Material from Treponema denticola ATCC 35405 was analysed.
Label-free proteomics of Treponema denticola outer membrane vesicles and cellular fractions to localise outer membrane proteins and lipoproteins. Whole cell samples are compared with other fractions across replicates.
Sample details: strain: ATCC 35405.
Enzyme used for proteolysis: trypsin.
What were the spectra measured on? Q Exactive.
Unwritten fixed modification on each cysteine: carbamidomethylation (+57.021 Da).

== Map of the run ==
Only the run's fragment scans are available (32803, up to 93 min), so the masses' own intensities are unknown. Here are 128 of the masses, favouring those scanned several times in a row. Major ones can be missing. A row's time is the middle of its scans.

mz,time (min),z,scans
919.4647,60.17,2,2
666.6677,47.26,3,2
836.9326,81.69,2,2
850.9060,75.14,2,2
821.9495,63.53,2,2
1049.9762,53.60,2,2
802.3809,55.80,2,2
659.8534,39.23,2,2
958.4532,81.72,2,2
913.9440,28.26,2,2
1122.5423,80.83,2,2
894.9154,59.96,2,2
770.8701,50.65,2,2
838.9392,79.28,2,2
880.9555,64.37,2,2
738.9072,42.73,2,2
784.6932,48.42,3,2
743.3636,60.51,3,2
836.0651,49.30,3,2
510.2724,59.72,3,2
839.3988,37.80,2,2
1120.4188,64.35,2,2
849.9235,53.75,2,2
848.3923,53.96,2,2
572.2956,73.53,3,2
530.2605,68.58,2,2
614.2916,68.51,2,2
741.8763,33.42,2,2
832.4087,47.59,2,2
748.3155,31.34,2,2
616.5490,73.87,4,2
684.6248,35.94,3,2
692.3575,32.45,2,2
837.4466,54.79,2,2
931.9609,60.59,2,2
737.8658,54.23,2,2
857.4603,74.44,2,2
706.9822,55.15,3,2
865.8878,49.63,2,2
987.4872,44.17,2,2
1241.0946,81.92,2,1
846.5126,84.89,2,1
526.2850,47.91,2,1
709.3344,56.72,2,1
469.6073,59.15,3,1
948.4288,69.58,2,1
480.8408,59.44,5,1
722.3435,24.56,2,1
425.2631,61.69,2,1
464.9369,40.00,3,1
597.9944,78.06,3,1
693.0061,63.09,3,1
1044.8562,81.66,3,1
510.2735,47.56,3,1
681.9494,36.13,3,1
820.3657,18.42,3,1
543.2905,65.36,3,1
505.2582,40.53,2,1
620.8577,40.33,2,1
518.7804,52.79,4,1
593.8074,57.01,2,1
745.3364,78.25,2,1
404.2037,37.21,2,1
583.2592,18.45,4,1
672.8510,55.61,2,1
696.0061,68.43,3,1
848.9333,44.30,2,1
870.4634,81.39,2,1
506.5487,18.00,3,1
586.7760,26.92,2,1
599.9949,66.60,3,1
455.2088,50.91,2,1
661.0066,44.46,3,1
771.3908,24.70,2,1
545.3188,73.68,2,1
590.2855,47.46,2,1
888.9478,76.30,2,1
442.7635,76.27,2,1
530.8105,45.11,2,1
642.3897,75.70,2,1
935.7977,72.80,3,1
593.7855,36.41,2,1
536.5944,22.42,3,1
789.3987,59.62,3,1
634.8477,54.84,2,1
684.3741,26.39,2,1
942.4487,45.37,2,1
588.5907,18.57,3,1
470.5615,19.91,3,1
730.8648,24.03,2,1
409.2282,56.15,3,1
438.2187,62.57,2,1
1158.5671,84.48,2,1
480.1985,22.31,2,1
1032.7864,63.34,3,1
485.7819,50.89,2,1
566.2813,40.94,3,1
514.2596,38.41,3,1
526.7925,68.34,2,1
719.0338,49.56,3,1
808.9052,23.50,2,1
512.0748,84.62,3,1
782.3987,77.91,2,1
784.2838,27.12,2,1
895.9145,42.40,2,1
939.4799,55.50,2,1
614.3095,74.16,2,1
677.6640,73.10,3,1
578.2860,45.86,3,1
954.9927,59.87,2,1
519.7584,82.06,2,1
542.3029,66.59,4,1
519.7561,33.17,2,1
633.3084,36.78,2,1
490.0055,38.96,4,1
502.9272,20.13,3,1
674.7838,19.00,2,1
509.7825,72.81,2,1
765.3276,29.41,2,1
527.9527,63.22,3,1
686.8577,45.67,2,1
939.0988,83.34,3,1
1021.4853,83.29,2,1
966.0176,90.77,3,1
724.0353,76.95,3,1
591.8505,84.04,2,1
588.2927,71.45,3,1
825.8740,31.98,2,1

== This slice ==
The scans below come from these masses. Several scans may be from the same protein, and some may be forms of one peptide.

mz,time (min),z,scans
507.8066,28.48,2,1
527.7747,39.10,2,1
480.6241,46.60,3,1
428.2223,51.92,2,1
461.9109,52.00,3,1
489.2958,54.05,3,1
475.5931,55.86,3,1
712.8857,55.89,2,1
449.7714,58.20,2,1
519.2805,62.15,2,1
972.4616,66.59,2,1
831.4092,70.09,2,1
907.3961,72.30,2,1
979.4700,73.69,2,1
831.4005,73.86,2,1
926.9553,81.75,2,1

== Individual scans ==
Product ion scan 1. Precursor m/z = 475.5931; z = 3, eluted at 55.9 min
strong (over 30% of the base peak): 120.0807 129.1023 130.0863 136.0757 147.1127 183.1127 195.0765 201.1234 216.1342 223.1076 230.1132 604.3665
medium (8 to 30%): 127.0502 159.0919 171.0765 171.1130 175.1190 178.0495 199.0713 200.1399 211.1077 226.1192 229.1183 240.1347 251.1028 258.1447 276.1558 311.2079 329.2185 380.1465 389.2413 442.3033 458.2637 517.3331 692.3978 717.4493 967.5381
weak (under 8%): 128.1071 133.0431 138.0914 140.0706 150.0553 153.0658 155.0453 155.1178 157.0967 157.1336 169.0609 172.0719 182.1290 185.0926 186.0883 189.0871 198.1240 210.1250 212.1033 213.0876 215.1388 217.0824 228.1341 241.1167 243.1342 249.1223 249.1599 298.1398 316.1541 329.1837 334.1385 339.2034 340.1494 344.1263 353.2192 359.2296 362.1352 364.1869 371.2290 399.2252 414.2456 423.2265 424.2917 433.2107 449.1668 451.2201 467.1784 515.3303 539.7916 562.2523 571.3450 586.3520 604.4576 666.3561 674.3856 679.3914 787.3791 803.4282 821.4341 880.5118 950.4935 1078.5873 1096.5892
Top candidate: TQVESYLSKLEK
Reliability: high
Competing matches: none close
From: Pyruvate, phosphate dikinase (ppdK, Q73MK7)
Annotated peaks: {"129.1023": "y1-H2O+", "130.0863": "y1-NH3+", "136.0757": "imm Y", "147.1127": "y1+", "212.1033": "b2-H2O+", "213.0876": "b2-NH3+", "230.1132": "b2+", "258.1447": "y2-H2O+", "276.1558": "y2+", "311.2079": "LSK-H2O internal", "329.1837": "b3+", "329.2185": "LSK internal", "359.2296": "y6++", "362.1352": "ESY-H2O internal", "364.1869": "SYL internal", "371.2290": "y3-H2O+", "380.1465": "ESY internal", "389.2413": "y3+", "399.2252": "y10+++", "442.3033": "LSKL internal", "451.2201": "SYLS internal", "458.2637": "SKLE internal", "517.3331": "y4+", "539.7916": "y9-H2O++", "586.3520": "y5-H2O+", "604.3665": "y5+", "717.4493": "y6+", "880.5118": "y7+", "967.5381": "y8+", "1078.5873": "y9-H2O+", "1096.5892": "y9+"}

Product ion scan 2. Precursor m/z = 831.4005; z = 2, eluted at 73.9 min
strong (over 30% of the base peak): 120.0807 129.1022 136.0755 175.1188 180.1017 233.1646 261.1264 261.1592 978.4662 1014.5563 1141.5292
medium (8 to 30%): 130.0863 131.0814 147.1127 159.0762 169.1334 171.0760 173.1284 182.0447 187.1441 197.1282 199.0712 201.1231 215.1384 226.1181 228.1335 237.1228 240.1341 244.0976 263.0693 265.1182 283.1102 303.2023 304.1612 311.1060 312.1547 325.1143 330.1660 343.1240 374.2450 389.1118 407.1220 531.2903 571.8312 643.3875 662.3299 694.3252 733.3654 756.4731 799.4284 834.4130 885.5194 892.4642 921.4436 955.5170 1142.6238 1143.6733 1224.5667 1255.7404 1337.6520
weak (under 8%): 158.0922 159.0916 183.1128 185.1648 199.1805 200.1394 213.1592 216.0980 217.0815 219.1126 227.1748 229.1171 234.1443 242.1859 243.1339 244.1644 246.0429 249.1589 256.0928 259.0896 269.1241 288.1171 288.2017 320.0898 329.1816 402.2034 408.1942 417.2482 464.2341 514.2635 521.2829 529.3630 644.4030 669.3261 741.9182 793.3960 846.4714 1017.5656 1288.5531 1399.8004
Top candidate: FILM[Oxidation]YGSTAMNIER
Reliability: fairly high
Competing matches: none close
From: Pyruvate, phosphate dikinase (ppdK, Q73MK7)
Annotated peaks: {"120.0807": "imm F", "136.0755": "imm Y", "158.0922": "y1-NH3+", "175.1188": "y1+", "233.1646": "a2+", "261.1592": "b2+", "304.1612": "y2+", "374.2450": "b3+", "417.2482": "y3+", "514.2635": "y4-NH3+", "521.2829": "b4+", "531.2903": "y4+", "662.3299": "y5+", "733.3654": "y6+", "834.4130": "y7+", "921.4436": "y8+", "978.4662": "y9+", "1141.5292": "y10+", "1224.5667": "y11-CH4SO+", "1288.5531": "y11+", "1337.6520": "y12-CH4SO+"}

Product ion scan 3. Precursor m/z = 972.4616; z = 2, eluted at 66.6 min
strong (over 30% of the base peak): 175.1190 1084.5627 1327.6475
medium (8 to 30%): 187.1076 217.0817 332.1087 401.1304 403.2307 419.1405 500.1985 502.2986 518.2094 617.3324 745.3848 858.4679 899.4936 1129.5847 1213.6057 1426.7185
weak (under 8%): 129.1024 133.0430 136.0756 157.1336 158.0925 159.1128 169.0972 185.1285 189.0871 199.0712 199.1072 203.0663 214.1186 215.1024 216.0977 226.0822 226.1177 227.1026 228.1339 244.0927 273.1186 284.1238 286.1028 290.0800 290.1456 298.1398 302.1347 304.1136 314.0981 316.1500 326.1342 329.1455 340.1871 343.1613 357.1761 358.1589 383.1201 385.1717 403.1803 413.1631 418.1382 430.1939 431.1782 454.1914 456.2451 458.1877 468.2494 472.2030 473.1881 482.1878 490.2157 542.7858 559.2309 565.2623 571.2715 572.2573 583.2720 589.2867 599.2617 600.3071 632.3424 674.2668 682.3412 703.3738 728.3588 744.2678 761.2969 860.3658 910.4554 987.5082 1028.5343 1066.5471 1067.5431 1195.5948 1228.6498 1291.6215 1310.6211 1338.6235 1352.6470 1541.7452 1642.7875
Top candidate: VSDTDVNEPELQDVIDR
Reliability: high
Competing matches: none close
From: Pyruvate, phosphate dikinase (ppdK, Q73MK7)
Annotated peaks: {"158.0925": "y1-NH3+", "159.1128": "a2+", "169.0972": "b2-H2O+", "175.1190": "y1+", "187.1076": "b2+", "189.0871": "DT-CO internal", "199.0712": "DT-H2O internal", "199.1072": "EP-CO internal", "203.0663": "SD internal", "214.1186": "VN internal", "215.1024": "DV internal", "216.0977": "NE-CO internal", "217.0817": "DT internal", "226.0822": "NE-H2O internal", "227.1026": "EP internal", "244.0927": "NE internal", "273.1186": "y2-NH3+", "284.1238": "b3-H2O+", "286.1028": "SDT-H2O internal", "290.1456": "y2+", "298.1398": "TDV-H2O internal", "302.1347": "b3+", "304.1136": "SDT internal", "314.0981": "DTD-H2O internal", "316.1500": "TDV internal", "329.1455": "DVN internal", "332.1087": "DTD internal", "340.1871": "PEL internal", "343.1613": "VNE internal", "357.1761": "LQD internal", "385.1717": "b4-H2O+", "403.1803": "b4+", "403.2307": "y3+", "419.1405": "SDTD internal", "430.1939": "TDVN internal", "431.1782": "DTDV internal", "456.2451": "LQDV internal", "458.1877": "DVNE internal", "490.2157": "a5+", "500.1985": "b5-H2O+", "502.2986": "y4+", "518.2094": "b5+", "542.7858": "y9++", "583.2720": "PELQD internal", "599.2617": "b6-H2O+", "682.3412": "PELQDV internal", "728.3588": "y6-NH3+", "745.3848": "y6+", "858.4679": "y7+", "860.3658": "b8+", "987.5082": "y8+", "1066.5471": "y9-H2O+", "1067.5431": "y9-NH3+", "1084.5627": "y9+", "1195.5948": "y10-H2O+", "1213.6057": "y10+", "1310.6211": "y11-NH3+", "1327.6475": "y11+", "1426.7185": "y12+", "1541.7452": "y13+", "1642.7875": "y14+"}

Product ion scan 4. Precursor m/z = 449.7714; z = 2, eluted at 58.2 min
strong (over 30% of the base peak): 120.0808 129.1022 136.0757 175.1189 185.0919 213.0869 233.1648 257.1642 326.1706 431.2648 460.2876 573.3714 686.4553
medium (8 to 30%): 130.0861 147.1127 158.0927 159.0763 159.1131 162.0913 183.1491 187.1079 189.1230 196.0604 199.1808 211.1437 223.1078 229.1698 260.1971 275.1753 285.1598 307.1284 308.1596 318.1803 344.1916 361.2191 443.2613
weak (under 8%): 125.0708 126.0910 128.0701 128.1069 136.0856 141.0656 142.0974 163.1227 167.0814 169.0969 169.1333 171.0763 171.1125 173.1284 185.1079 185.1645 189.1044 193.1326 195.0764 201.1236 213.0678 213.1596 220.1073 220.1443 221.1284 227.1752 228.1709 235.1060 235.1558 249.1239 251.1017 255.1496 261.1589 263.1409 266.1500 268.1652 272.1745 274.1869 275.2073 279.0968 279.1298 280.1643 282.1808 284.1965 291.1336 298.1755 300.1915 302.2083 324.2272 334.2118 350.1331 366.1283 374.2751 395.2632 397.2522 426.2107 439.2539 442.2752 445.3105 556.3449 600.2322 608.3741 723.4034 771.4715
Top candidate: DPLLVSVR
Reliability: high
Competing matches: none close
From: Pyruvate, phosphate dikinase (ppdK, Q73MK7)
Annotated peaks: {"158.0927": "y1-NH3+", "159.1131": "VS-CO internal", "169.0969": "VS-H2O internal", "175.1189": "y1+", "183.1491": "PL-CO internal", "185.0919": "a2+", "185.1645": "LV-CO internal", "187.1079": "VS internal", "195.0764": "b2-H2O+", "199.1808": "LL-CO internal", "211.1437": "PL internal", "213.0869": "b2+", "213.1596": "LV internal", "227.1752": "LL internal", "274.1869": "y2+", "282.1808": "LVS-H2O internal", "298.1755": "a3+", "300.1915": "LVS internal", "308.1596": "b3-H2O+", "324.2272": "PLL internal", "326.1706": "b3+", "344.1916": "y3-NH3+", "361.2191": "y3+", "439.2539": "b4+", "442.2752": "y4-H2O+", "443.2613": "y4-NH3+", "460.2876": "y4+", "556.3449": "y5-NH3+", "573.3714": "y5+", "686.4553": "y6+"}

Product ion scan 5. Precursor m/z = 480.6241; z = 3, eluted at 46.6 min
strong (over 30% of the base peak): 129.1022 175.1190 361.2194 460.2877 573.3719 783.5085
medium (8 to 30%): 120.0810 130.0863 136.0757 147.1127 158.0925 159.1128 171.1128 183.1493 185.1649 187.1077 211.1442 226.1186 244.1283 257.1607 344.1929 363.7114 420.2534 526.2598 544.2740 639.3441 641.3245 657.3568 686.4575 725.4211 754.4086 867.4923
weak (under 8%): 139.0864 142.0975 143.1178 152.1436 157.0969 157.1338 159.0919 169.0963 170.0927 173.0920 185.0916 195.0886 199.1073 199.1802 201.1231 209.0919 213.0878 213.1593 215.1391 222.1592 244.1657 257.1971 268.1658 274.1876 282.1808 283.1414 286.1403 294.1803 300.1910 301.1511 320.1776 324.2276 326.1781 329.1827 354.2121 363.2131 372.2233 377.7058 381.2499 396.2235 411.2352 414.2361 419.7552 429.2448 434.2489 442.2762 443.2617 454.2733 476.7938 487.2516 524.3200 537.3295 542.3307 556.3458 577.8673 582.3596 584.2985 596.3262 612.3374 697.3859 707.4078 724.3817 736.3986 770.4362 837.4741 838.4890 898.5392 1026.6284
Relative to scan 4, this peptide measures about 541.32 Da heavier. The peaks in common include that scan's y1+, y2+, y3+, y4+, y5+ and y6+. Moved by the same mass: that scan's b2+ to 754.4086 (b7+ here), b3+ to 867.4923 (b8+ here).
Top candidate: LGDKKDPLLVSVR
Reliability: high
Competing matches: none close
From: Pyruvate, phosphate dikinase (ppdK, Q73MK7)
Annotated peaks: {"143.1178": "a2+", "158.0925": "y1-NH3+", "159.1128": "VS-CO internal", "169.0963": "VS-H2O internal", "171.1128": "b2+", "175.1190": "y1+", "183.1493": "PL-CO internal", "185.0916": "DP-CO internal", "185.1649": "LV-CO internal", "187.1077": "VS internal", "199.1073": "b4-NH3++", "211.1442": "PL internal", "213.0878": "DP internal", "213.1593": "LV internal", "244.1283": "DK internal", "257.1607": "y2-NH3+", "257.1971": "KK internal", "274.1876": "y2+", "282.1808": "LVS-H2O internal", "286.1403": "b3+", "300.1910": "LVS internal", "301.1511": "GDK internal", "320.1776": "b6-H2O++", "324.2276": "PLL internal", "329.1827": "b6++", "344.1929": "y3-NH3+", "361.2194": "y3+", "372.2233": "DKK internal", "377.7058": "b7++", "396.2235": "b4-H2O+", "414.2361": "b4+", "429.2448": "GDKK internal", "434.2489": "b8++", "442.2762": "y4-H2O+", "443.2617": "y4-NH3+", "460.2877": "y4+", "487.2516": "DKKD internal", "524.3200": "b5-H2O+", "542.3307": "b5+", "556.3458": "y5-NH3+", "573.3719": "y5+", "577.8673": "y10++", "639.3441": "b6-H2O+", "657.3568": "b6+", "686.4575": "y6+", "736.3986": "b7-H2O+", "754.4086": "b7+", "783.5085": "y7+", "867.4923": "b8+", "898.5392": "y8+", "1026.6284": "y9+"}

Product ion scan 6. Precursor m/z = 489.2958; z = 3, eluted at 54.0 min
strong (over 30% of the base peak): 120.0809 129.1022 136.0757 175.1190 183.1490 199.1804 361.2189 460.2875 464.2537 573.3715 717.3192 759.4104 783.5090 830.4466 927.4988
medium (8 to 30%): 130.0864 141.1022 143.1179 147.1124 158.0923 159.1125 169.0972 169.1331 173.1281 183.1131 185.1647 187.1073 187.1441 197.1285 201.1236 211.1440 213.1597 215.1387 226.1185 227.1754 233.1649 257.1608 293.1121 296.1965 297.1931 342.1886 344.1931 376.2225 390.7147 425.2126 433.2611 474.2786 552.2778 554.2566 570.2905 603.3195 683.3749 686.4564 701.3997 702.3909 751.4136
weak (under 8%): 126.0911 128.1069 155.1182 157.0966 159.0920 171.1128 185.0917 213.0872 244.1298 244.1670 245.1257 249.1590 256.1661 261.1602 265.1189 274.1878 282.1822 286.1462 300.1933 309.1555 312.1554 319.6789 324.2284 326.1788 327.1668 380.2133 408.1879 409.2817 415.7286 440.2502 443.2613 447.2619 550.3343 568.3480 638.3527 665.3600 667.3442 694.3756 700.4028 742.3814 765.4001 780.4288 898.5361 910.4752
Compared with scan 5, this peptide measures about 26.02 Da heavier. Shared peaks include scan 5's y1+, y2+, y3+, y4+, y5+, y6+, y7+ and y8+. Shifted by that mass: scan 5's b2+ to 197.1285, b3+ to 312.1554, b4+ to 440.2502, b5+ to 568.3480, b6+ to 683.3749.
Top candidate: [Delta:H(2)C(2)]-LGDKKDPLLVSVR
Reliability: fairly high
Competing matches: none close
From: Pyruvate, phosphate dikinase (ppdK, Q73MK7)
Annotated peaks: {"158.0923": "y1-NH3+", "169.1331": "a2+", "175.1190": "y1+", "197.1285": "b2+", "257.1608": "y2-NH3+", "274.1878": "y2+", "282.1822": "LVS-H2O internal", "300.1933": "LVS internal", "312.1554": "b3+", "324.2284": "PLL internal", "342.1886": "b6++", "344.1931": "y3-NH3+", "361.2189": "y3+", "390.7147": "b7++", "440.2502": "b4+", "443.2613": "y4-NH3+", "447.2619": "b8++", "460.2875": "y4+", "550.3343": "b5-H2O+", "568.3480": "b5+", "573.3715": "y5+", "665.3600": "b6-H2O+", "683.3749": "b6+", "686.4564": "y6+", "780.4288": "b7+", "783.5090": "y7+", "898.5361": "y8+"}

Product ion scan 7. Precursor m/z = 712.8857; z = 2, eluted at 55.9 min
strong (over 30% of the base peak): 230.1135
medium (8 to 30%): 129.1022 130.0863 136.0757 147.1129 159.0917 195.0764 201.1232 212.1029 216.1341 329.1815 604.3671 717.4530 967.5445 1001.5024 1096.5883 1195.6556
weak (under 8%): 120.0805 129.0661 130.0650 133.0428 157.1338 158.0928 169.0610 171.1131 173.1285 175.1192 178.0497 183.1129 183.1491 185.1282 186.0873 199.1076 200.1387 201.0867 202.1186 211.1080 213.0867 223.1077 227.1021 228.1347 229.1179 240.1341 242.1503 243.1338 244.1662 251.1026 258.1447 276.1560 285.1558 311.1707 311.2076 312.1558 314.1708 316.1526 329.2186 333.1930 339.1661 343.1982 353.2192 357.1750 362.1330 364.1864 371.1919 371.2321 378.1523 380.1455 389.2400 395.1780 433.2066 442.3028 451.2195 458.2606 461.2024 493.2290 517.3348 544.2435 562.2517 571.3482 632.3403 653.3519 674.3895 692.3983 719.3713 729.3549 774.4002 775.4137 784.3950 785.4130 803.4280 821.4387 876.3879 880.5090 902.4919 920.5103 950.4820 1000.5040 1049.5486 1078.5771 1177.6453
Same neutral mass as scan 1, at another charge and at about the same time. The peaks in common include that scan's y2+, y3+, y4+, y5+, y6+, y7+, y8+ and y9+.
Top candidate: TQVESYLSKLEK
Reliability: high
Competing matches: none close
From: Pyruvate, phosphate dikinase (ppdK, Q73MK7)
Annotated peaks: {"129.1022": "y1-H2O+", "130.0863": "y1-NH3+", "136.0757": "imm Y", "147.1129": "y1+", "173.1285": "LS-CO internal", "183.1129": "LS-H2O internal", "200.1387": "QV-CO internal", "201.1232": "LS internal", "202.1186": "a2+", "211.1080": "VE-H2O internal", "212.1029": "b2-H2O+", "213.0867": "b2-NH3+", "216.1341": "SK internal", "223.1077": "SY-CO internal", "228.1347": "QV internal", "229.1179": "VE internal", "230.1135": "b2+", "243.1338": "LE internal", "251.1026": "SY internal", "258.1447": "y2-H2O+", "276.1560": "y2+", "311.1707": "b3-H2O+", "311.2076": "LSK-H2O internal", "312.1558": "b3-NH3+", "316.1526": "VES internal", "329.1815": "b3+", "329.2186": "LSK internal", "339.1661": "QVE-H2O internal", "357.1750": "QVE internal", "362.1330": "ESY-H2O internal", "364.1864": "SYL internal", "371.2321": "y3-H2O+", "380.1455": "ESY internal", "389.2400": "y3+", "442.3028": "LSKL internal", "451.2195": "SYLS internal", "458.2606": "SKLE internal", "493.2290": "ESYL internal", "517.3348": "y4+", "604.3671": "y5+", "653.3519": "y11-H2O++", "717.4530": "y6+", "880.5090": "y7+", "967.5445": "y8+", "1078.5771": "y9-H2O+", "1096.5883": "y9+", "1177.6453": "y10-H2O+", "1195.6556": "y10+"}

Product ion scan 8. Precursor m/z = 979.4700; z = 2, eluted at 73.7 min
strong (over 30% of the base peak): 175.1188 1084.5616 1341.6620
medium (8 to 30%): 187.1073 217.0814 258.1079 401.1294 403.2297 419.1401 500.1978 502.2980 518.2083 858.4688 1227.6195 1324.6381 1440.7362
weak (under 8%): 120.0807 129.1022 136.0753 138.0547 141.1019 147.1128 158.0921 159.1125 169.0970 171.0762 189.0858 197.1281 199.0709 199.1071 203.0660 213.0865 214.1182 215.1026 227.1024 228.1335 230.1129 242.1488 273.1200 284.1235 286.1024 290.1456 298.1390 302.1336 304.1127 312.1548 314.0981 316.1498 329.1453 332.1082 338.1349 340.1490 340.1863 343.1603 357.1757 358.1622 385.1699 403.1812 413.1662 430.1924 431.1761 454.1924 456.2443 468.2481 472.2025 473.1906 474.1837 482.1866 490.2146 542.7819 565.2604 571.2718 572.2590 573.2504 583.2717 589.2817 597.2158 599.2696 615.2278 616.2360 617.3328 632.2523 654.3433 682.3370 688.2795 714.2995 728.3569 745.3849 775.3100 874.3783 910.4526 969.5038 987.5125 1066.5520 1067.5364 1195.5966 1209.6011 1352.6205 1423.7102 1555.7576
Against scan 3, the neutral mass is about 14.02 Da heavier. Recurring here: scan 3's y2+, y3+, y4+, y6+, y7+, y8+, y9+ and y9++. Shifted by that mass: scan 3's b8+ to 874.3783, y10+ to 1227.6195, y11+ to 1341.6620, y12+ to 1440.7362, y13+ to 1555.7576.
Top candidate: VSDTDVNE[Methyl]PELQDVIDR
Reliability: fairly high
Competing matches: none close
From: Pyruvate, phosphate dikinase (ppdK, Q73MK7)
Annotated peaks: {"158.0921": "y1-NH3+", "159.1125": "a2+", "169.0970": "b2-H2O+", "175.1188": "y1+", "187.1073": "b2+", "189.0858": "DT-CO internal", "199.0709": "DT-H2O internal", "199.1071": "PE-CO internal", "203.0660": "SD internal", "214.1182": "VN internal", "215.1026": "DV internal", "217.0814": "DT internal", "227.1024": "PE internal", "230.1129": "NE[Methyl]-CO internal", "242.1488": "LQ internal", "258.1079": "NE[Methyl] internal", "273.1200": "y2-NH3+", "284.1235": "b3-H2O+", "286.1024": "SDT-H2O internal", "290.1456": "y2+", "298.1390": "TDV-H2O internal", "302.1336": "b3+", "304.1127": "SDT internal", "314.0981": "DTD-H2O internal", "316.1498": "TDV internal", "329.1453": "DVN internal", "332.1082": "DTD internal", "340.1863": "PEL internal", "343.1603": "QDV internal", "357.1757": "VNE[Methyl] internal", "385.1699": "b4-H2O+", "403.1812": "b4+", "403.2297": "y3+", "419.1401": "SDTD internal", "430.1924": "TDVN internal", "431.1761": "DTDV internal", "456.2443": "LQDV internal", "468.2481": "PELQ internal", "472.2025": "DVNE[Methyl] internal", "490.2146": "a5+", "500.1978": "b5-H2O+", "502.2980": "y4+", "518.2083": "b5+", "542.7819": "y9++", "583.2717": "PELQD internal", "599.2696": "b6-H2O+", "682.3370": "PELQDV internal", "714.2995": "b7-NH3+", "728.3569": "y6-NH3+", "745.3849": "y6+", "858.4688": "y7+", "874.3783": "b8+", "969.5038": "y8-H2O+", "987.5125": "y8+", "1066.5520": "y9-H2O+", "1067.5364": "y9-NH3+", "1084.5616": "y9+", "1209.6011": "y10-H2O+", "1227.6195": "y10+", "1324.6381": "y11-NH3+", "1341.6620": "y11+", "1423.7102": "y12-NH3+", "1440.7362": "y12+", "1555.7576": "y13+"}

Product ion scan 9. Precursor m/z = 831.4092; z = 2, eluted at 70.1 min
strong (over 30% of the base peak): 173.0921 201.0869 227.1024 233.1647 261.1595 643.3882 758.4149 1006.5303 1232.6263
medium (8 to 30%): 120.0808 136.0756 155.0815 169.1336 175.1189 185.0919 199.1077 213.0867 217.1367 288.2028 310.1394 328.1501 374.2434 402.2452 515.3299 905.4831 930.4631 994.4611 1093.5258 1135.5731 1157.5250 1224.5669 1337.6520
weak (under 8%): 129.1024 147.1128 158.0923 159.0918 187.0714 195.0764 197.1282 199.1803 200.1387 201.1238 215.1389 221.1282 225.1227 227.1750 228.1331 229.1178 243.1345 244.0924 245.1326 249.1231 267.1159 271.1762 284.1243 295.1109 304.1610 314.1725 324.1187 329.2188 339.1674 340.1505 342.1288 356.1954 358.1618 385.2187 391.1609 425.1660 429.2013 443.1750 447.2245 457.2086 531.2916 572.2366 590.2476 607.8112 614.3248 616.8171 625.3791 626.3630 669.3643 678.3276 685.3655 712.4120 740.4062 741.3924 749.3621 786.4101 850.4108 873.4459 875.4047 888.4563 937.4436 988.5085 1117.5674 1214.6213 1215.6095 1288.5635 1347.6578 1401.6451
The same precursor as scan 2, but 4 min earlier. A modification may sit on another residue here, which would move the fragments between the two sites. Shared peaks include that scan's b2+, b3+, y1+, y2+, y4+ and y11+.
Top candidate: FILMYGSTAM[Oxidation]NIER
Reliability: high
Competing matches: none close
From: Pyruvate, phosphate dikinase (ppdK, Q73MK7)
Annotated peaks: {"120.0808": "imm F", "136.0756": "imm Y", "158.0923": "y1-NH3+", "175.1189": "y1+", "233.1647": "a2+", "261.1595": "b2+", "304.1610": "y2+", "374.2434": "b3+", "531.2916": "y4+", "614.3248": "y5-CH4SO+", "678.3276": "y5+", "685.3655": "y6-CH4SO+", "749.3621": "y6+", "786.4101": "y7-CH4SO+", "850.4108": "y7+", "873.4459": "y8-CH4SO+", "930.4631": "y9-CH4SO+", "937.4436": "y8+", "994.4611": "y9+", "1093.5258": "y10-CH4SO+", "1157.5250": "y10+", "1224.5669": "y11-CH4SO+", "1288.5635": "y11+", "1337.6520": "y12-CH4SO+", "1401.6451": "y12+"}
Probably co-isolated: AEIDPETFDQLNIR, charge 2, m/z 830.91; its peaks: b2+ 201.0869, y2+ 288.2028, b3+ 314.1725, y3+ 402.2452, b4+ 429.2013, y4+ 515.3299, y5+ 643.3882, y6+ 758.4149, y7+ 905.4831, y8+ 1006.5303, y9+ 1135.5731, y10+ 1232.6263, y11+ 1347.6578

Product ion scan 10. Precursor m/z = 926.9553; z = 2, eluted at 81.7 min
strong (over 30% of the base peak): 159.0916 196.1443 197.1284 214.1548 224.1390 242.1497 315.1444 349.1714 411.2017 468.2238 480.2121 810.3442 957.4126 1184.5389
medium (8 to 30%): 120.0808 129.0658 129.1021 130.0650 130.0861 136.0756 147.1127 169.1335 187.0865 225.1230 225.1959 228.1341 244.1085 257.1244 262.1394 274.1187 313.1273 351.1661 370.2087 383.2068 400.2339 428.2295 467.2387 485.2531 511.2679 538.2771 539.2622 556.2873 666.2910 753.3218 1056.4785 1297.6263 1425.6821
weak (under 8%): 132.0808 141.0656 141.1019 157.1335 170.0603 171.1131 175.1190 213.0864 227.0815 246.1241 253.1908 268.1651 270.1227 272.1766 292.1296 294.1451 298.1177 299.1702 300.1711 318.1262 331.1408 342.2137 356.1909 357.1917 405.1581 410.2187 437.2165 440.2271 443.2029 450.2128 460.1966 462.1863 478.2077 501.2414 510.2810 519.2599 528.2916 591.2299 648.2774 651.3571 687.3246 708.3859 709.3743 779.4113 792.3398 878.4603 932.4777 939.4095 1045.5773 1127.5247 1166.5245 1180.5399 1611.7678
Top candidate: QLWGAIGAVFGSWMSDK
Reliability: high
Competing matches: none close
From: Pyruvate, phosphate dikinase (ppdK, Q73MK7)
Annotated peaks: {"120.0808": "imm F", "129.0658": "GA internal", "129.1021": "y1-H2O+", "130.0861": "y1-NH3+", "147.1127": "y1+", "159.0916": "imm W", "171.1131": "IG internal", "214.1548": "a2+", "224.1390": "b2-H2O+", "225.1230": "b2-NH3+", "228.1341": "GAV internal", "242.1497": "b2+", "244.1085": "WG internal", "246.1241": "SW-CO internal", "262.1394": "y2+", "272.1766": "LW-CO internal", "274.1187": "SW internal", "292.1296": "FGS internal", "299.1702": "GAIG internal", "300.1711": "LW internal", "313.1273": "GSW-H2O internal", "315.1444": "WGA internal", "318.1262": "WM internal", "331.1408": "GSW internal", "349.1714": "y3+", "357.1917": "LWG internal", "400.2339": "a3+", "405.1581": "SWM internal", "410.2187": "b3-H2O+", "411.2017": "b3-NH3+", "428.2295": "b3+", "467.2387": "b4-H2O+", "468.2238": "b4-NH3+", "478.2077": "FGSW internal", "480.2121": "y4+", "485.2531": "b4+", "528.2916": "a5+", "538.2771": "b5-H2O+", "539.2622": "b5-NH3+", "556.2873": "b5+", "648.2774": "y5-H2O+", "651.3571": "b6-H2O+", "666.2910": "y5+", "708.3859": "b7-H2O+", "753.3218": "y6+", "792.3398": "y7-H2O+", "810.3442": "y7+", "939.4095": "y8-H2O+", "957.4126": "y8+", "1056.4785": "y9+", "1127.5247": "y10+", "1166.5245": "y11-H2O+", "1184.5389": "y11+", "1297.6263": "y12+", "1425.6821": "y14+", "1611.7678": "y15+"}

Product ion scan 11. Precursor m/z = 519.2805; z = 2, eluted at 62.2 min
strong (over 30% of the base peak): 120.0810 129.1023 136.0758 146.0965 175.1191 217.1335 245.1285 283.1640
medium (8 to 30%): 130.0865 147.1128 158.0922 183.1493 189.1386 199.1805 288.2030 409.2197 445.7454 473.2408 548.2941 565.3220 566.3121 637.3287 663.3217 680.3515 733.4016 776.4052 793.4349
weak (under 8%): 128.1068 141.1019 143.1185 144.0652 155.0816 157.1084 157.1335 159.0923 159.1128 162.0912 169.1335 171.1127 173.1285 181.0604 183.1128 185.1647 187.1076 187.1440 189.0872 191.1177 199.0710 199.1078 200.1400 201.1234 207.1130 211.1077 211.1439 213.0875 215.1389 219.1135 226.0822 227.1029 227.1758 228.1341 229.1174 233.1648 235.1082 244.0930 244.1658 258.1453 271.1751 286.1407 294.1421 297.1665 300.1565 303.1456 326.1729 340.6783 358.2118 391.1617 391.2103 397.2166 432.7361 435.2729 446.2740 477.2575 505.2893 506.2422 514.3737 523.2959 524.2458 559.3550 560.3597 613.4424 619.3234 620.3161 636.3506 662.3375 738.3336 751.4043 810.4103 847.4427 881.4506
Top candidate: [Delta:H(2)C(2)]-FALDAYRR
Reliability: fairly high
Competing matches: none close
From: Pyruvate, phosphate dikinase (ppdK, Q73MK7)
Annotated peaks: {"120.0810": "imm F", "136.0758": "imm Y", "146.0965": "a1+", "157.1084": "y1-H2O+", "158.0922": "y1-NH3+", "175.1191": "y1+", "201.1234": "LD-CO internal", "207.1130": "AY-CO internal", "217.1335": "a2+", "229.1174": "LD internal", "235.1082": "AY internal", "245.1285": "b2+", "283.1640": "y4++", "300.1565": "ALD internal", "340.6783": "y5++", "358.2118": "b3+", "391.2103": "AYR internal", "397.2166": "y6++", "432.7361": "y7++", "473.2408": "b4+", "477.2575": "y3-NH3+", "548.2941": "y4-NH3+", "565.3220": "y4+", "662.3375": "y5-H2O+", "663.3217": "y5-NH3+", "680.3515": "y5+", "776.4052": "y6-NH3+", "793.4349": "y6+", "847.4427": "y7-NH3+"}

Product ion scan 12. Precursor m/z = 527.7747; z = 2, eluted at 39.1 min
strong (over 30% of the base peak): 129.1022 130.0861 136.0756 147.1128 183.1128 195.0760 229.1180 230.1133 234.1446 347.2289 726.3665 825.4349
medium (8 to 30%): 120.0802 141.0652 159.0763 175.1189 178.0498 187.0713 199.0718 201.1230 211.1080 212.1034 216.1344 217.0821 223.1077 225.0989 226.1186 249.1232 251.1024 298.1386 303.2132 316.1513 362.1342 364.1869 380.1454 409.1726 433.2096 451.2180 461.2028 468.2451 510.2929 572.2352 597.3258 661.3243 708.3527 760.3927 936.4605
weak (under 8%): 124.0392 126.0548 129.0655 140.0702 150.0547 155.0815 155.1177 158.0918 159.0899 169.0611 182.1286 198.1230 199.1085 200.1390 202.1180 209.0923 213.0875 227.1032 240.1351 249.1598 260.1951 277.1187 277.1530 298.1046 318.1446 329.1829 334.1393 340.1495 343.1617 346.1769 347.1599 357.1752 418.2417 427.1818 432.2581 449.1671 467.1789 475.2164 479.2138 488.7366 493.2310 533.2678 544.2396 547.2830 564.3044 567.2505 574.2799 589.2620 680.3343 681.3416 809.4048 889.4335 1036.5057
Against scan 7, the neutral mass is about 370.22 Da lighter. The peaks in common include scan 7's b2+, b3+ and y1+. Moved by the same mass: that scan's y5+ to 234.1446 (y2+ here), y6+ to 347.2289 (y3+ here), y7+ to 510.2929 (y4+ here), y8+ to 597.3258 (y5+ here), y9+ to 726.3665 (y6+ here).
Top candidate: TQVESYLSK
Reliability: high
Competing matches: none close
From: Pyruvate, phosphate dikinase (ppdK, Q73MK7)
Annotated peaks: {"129.1022": "y1-H2O+", "130.0861": "y1-NH3+", "136.0756": "imm Y", "147.1128": "y1+", "202.1180": "a2+", "212.1034": "b2-H2O+", "213.0875": "b2-NH3+", "216.1344": "y2-H2O+", "230.1133": "b2+", "234.1446": "y2+", "298.1386": "VES-H2O internal", "316.1513": "VES internal", "329.1829": "b3+", "346.1769": "SYL-H2O internal", "347.2289": "y3+", "357.1752": "QVE internal", "362.1342": "ESY-H2O internal", "364.1869": "SYL internal", "380.1454": "ESY internal", "451.2180": "SYLS internal", "468.2451": "y8-H2O++", "479.2138": "VESY internal", "493.2310": "ESYL internal", "510.2929": "y4+", "597.3258": "y5+", "708.3527": "y6-H2O+", "726.3665": "y6+", "825.4349": "y7+", "936.4605": "y8-NH3+"}

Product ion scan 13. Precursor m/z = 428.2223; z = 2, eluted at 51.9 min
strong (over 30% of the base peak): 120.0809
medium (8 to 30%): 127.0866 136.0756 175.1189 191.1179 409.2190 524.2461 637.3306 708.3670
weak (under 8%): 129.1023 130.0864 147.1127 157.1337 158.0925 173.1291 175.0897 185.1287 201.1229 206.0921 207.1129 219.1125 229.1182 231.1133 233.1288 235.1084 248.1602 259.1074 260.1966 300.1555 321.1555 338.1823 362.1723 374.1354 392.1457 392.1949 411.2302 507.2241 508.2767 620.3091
Top candidate: FALDAYR
Reliability: high
Competing matches: none close
From: Pyruvate, phosphate dikinase (ppdK, Q73MK7)
Annotated peaks: {"120.0809": "imm F", "136.0756": "imm Y", "157.1337": "AL-CO internal", "158.0925": "y1-NH3+", "175.1189": "y1+", "185.1287": "AL internal", "191.1179": "a2+", "201.1229": "LD-CO internal", "207.1129": "AY-CO internal", "219.1125": "b2+", "229.1182": "LD internal", "235.1084": "AY internal", "300.1555": "ALD internal", "321.1555": "y2-NH3+", "338.1823": "y2+", "392.1949": "y3-NH3+", "409.2190": "y3+", "507.2241": "y4-NH3+", "524.2461": "y4+", "620.3091": "y5-NH3+", "637.3306": "y5+", "708.3670": "y6+"}

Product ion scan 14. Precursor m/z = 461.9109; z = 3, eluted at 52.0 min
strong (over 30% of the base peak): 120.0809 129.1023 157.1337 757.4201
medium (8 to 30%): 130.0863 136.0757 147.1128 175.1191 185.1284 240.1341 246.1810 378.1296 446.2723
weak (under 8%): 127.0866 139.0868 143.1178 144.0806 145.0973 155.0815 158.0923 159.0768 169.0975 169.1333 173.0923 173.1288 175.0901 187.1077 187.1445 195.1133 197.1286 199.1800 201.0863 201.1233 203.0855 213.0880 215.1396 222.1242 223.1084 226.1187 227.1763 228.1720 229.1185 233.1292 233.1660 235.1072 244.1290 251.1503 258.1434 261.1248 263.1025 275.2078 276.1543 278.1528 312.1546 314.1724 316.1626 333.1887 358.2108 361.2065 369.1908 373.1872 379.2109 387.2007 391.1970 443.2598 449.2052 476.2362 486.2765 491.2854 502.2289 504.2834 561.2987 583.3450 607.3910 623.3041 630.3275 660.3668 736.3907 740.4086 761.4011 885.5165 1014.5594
Top candidate: EKFDKIFDDVK
Reliability: high
Competing matches: none close
From: Pyruvate, phosphate dikinase (ppdK, Q73MK7)
Annotated peaks: {"120.0809": "imm F", "129.1023": "y1-H2O+", "130.0863": "y1-NH3+", "147.1128": "y1+", "228.1720": "y2-H2O+", "240.1341": "b2-H2O+", "246.1810": "y2+", "258.1434": "b2+", "312.1546": "y5++", "316.1626": "b5-NH3++", "361.2065": "y3+", "378.1296": "FDD internal", "387.2007": "b3-H2O+", "391.1970": "KFD internal", "476.2362": "y4+", "502.2289": "b4-H2O+", "504.2834": "FDKI internal", "623.3041": "y5+", "630.3275": "b5-H2O+", "736.3907": "y6+"}
Probably co-isolated: ALLAEKPVDLGTR, charge 3, m/z 461.61; its peaks: y1+ 175.1191, b2+ 185.1284, y3+ 333.1887, y4+ 446.2723, y5+ 561.2987, y6+ 660.3668, y7+ 757.4201, y8+ 885.5165, y9+ 1014.5594

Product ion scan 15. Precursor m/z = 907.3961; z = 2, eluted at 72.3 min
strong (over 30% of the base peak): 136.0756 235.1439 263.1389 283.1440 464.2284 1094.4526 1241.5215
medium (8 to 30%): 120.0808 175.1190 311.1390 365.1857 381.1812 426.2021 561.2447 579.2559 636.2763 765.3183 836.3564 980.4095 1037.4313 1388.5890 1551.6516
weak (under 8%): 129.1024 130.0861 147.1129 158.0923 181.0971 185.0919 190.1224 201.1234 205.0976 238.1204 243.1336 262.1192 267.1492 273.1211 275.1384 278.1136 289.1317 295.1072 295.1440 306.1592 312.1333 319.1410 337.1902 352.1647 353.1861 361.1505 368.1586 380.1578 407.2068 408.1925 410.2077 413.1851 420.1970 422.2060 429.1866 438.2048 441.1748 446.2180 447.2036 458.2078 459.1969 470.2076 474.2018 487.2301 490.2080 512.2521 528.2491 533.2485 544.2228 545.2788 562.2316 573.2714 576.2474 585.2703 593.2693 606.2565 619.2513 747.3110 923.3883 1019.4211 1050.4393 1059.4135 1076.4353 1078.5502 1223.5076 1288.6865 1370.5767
Top candidate: YVYFFGGGSAEGN[Deamidated]GTMR
Reliability: high
Competing matches: none close
From: Pyruvate, phosphate dikinase (ppdK, Q73MK7)
Annotated peaks: {"120.0808": "imm F", "136.0756": "imm Y", "158.0923": "y1-NH3+", "175.1190": "y1+", "205.0976": "FG internal", "235.1439": "a2+", "262.1192": "FGG internal", "263.1389": "b2+", "267.1492": "FF-CO internal", "273.1211": "GGSA internal", "283.1440": "YF-CO internal", "289.1317": "y2-NH3+", "295.1440": "FF internal", "306.1592": "y2+", "311.1390": "YF internal", "319.1410": "FGGG internal", "352.1647": "FFG internal", "407.2068": "y3+", "408.1925": "b3-H2O+", "410.2077": "VYF internal", "426.2021": "b3+", "446.2180": "y4-H2O+", "447.2036": "y4-NH3+", "458.2078": "YFF internal", "464.2284": "y4+", "545.2788": "a4+", "561.2447": "y5-H2O+", "562.2316": "y5-NH3+", "573.2714": "b4+", "579.2559": "y5+", "619.2513": "y6-NH3+", "636.2763": "y6+", "747.3110": "y7-H2O+", "765.3183": "y7+", "836.3564": "y8+", "923.3883": "y9+", "980.4095": "y10+", "1019.4211": "y11-H2O+", "1037.4313": "y11+", "1076.4353": "y12-H2O+", "1094.4526": "y12+", "1223.5076": "y13-H2O+", "1241.5215": "y13+", "1370.5767": "y14-H2O+", "1388.5890": "y14+", "1551.6516": "y15+"}

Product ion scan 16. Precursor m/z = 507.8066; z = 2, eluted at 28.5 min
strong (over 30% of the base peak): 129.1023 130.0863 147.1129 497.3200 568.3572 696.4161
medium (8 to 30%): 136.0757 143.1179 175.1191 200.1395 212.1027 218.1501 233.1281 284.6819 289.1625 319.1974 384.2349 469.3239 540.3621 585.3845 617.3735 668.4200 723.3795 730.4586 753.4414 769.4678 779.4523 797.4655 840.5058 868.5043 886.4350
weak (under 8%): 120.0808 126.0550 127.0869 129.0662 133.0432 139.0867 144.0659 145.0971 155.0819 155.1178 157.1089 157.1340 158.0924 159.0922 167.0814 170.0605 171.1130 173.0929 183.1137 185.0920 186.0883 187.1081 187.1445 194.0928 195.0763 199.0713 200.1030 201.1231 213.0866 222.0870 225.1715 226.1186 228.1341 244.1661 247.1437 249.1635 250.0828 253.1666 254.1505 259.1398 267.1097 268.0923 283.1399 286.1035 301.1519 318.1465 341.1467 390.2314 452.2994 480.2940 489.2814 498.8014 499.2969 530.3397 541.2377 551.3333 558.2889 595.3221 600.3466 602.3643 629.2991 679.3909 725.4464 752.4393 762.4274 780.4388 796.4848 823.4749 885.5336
Top candidate: RLNLAQTAK
Reliability: high
Competing matches: none close
From: Pyruvate, phosphate dikinase (ppdK, Q73MK7)
Annotated peaks: {"129.1023": "y1-H2O+", "130.0863": "y1-NH3+", "147.1129": "y1+", "200.1395": "y2-H2O+", "201.1231": "y2-NH3+", "218.1501": "y2+", "249.1635": "b4++", "253.1666": "b2-NH3+", "283.1399": "AQT-H2O internal", "284.6819": "b5++", "301.1519": "AQT internal", "319.1974": "y3+", "384.2349": "b3+", "390.2314": "b7-H2O++", "469.3239": "a4+", "480.2940": "b4-NH3+", "497.3200": "b4+", "498.8014": "prec-H2O++", "499.2969": "prec-NH3++", "540.3621": "a5+", "551.3333": "b5-NH3+", "568.3572": "b5+", "668.4200": "a6+", "679.3909": "b6-NH3+", "696.4161": "b6+", "769.4678": "a7+", "779.4523": "b7-H2O+", "780.4388": "b7-NH3+", "797.4655": "b7+", "840.5058": "a8+", "868.5043": "b8+"}

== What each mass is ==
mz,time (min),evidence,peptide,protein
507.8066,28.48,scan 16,RLNLAQTAK,ppdK
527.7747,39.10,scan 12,TQVESYLSK,ppdK
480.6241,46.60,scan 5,LGDKKDPLLVSVR,ppdK
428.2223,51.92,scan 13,FALDAYR,ppdK
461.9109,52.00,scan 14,EKFDKIFDDVK,ppdK
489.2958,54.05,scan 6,[Delta:H(2)C(2)]-LGDKKDPLLVSVR,ppdK
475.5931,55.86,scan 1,TQVESYLSKLEK,ppdK
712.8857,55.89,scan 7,TQVESYLSKLEK,ppdK
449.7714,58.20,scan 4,DPLLVSVR,ppdK
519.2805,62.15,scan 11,[Delta:H(2)C(2)]-FALDAYRR,ppdK
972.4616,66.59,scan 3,VSDTDVNEPELQDVIDR,ppdK
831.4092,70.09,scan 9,FILMYGSTAM[Oxidation]NIER,ppdK
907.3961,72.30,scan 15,YVYFFGGGSAEGN[Deamidated]GTMR,ppdK
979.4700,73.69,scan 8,VSDTDVNE[Methyl]PELQDVIDR,ppdK
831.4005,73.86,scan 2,FILM[Oxidation]YGSTAMNIER,ppdK
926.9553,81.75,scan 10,QLWGAIGAVFGSWMSDK,ppdK

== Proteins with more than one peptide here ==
- Scans 1, 2, 3, 4, 5, 6, 7, 8, 9, 10, 11, 12, 13, 14, 15 and 16: 12 peptides of Pyruvate, phosphate dikinase (ppdK, Q73MK7). These scans cover residues 6-22, 69-80, 86-98, 134-166, 173-198 and 218-234 of its 933 residues.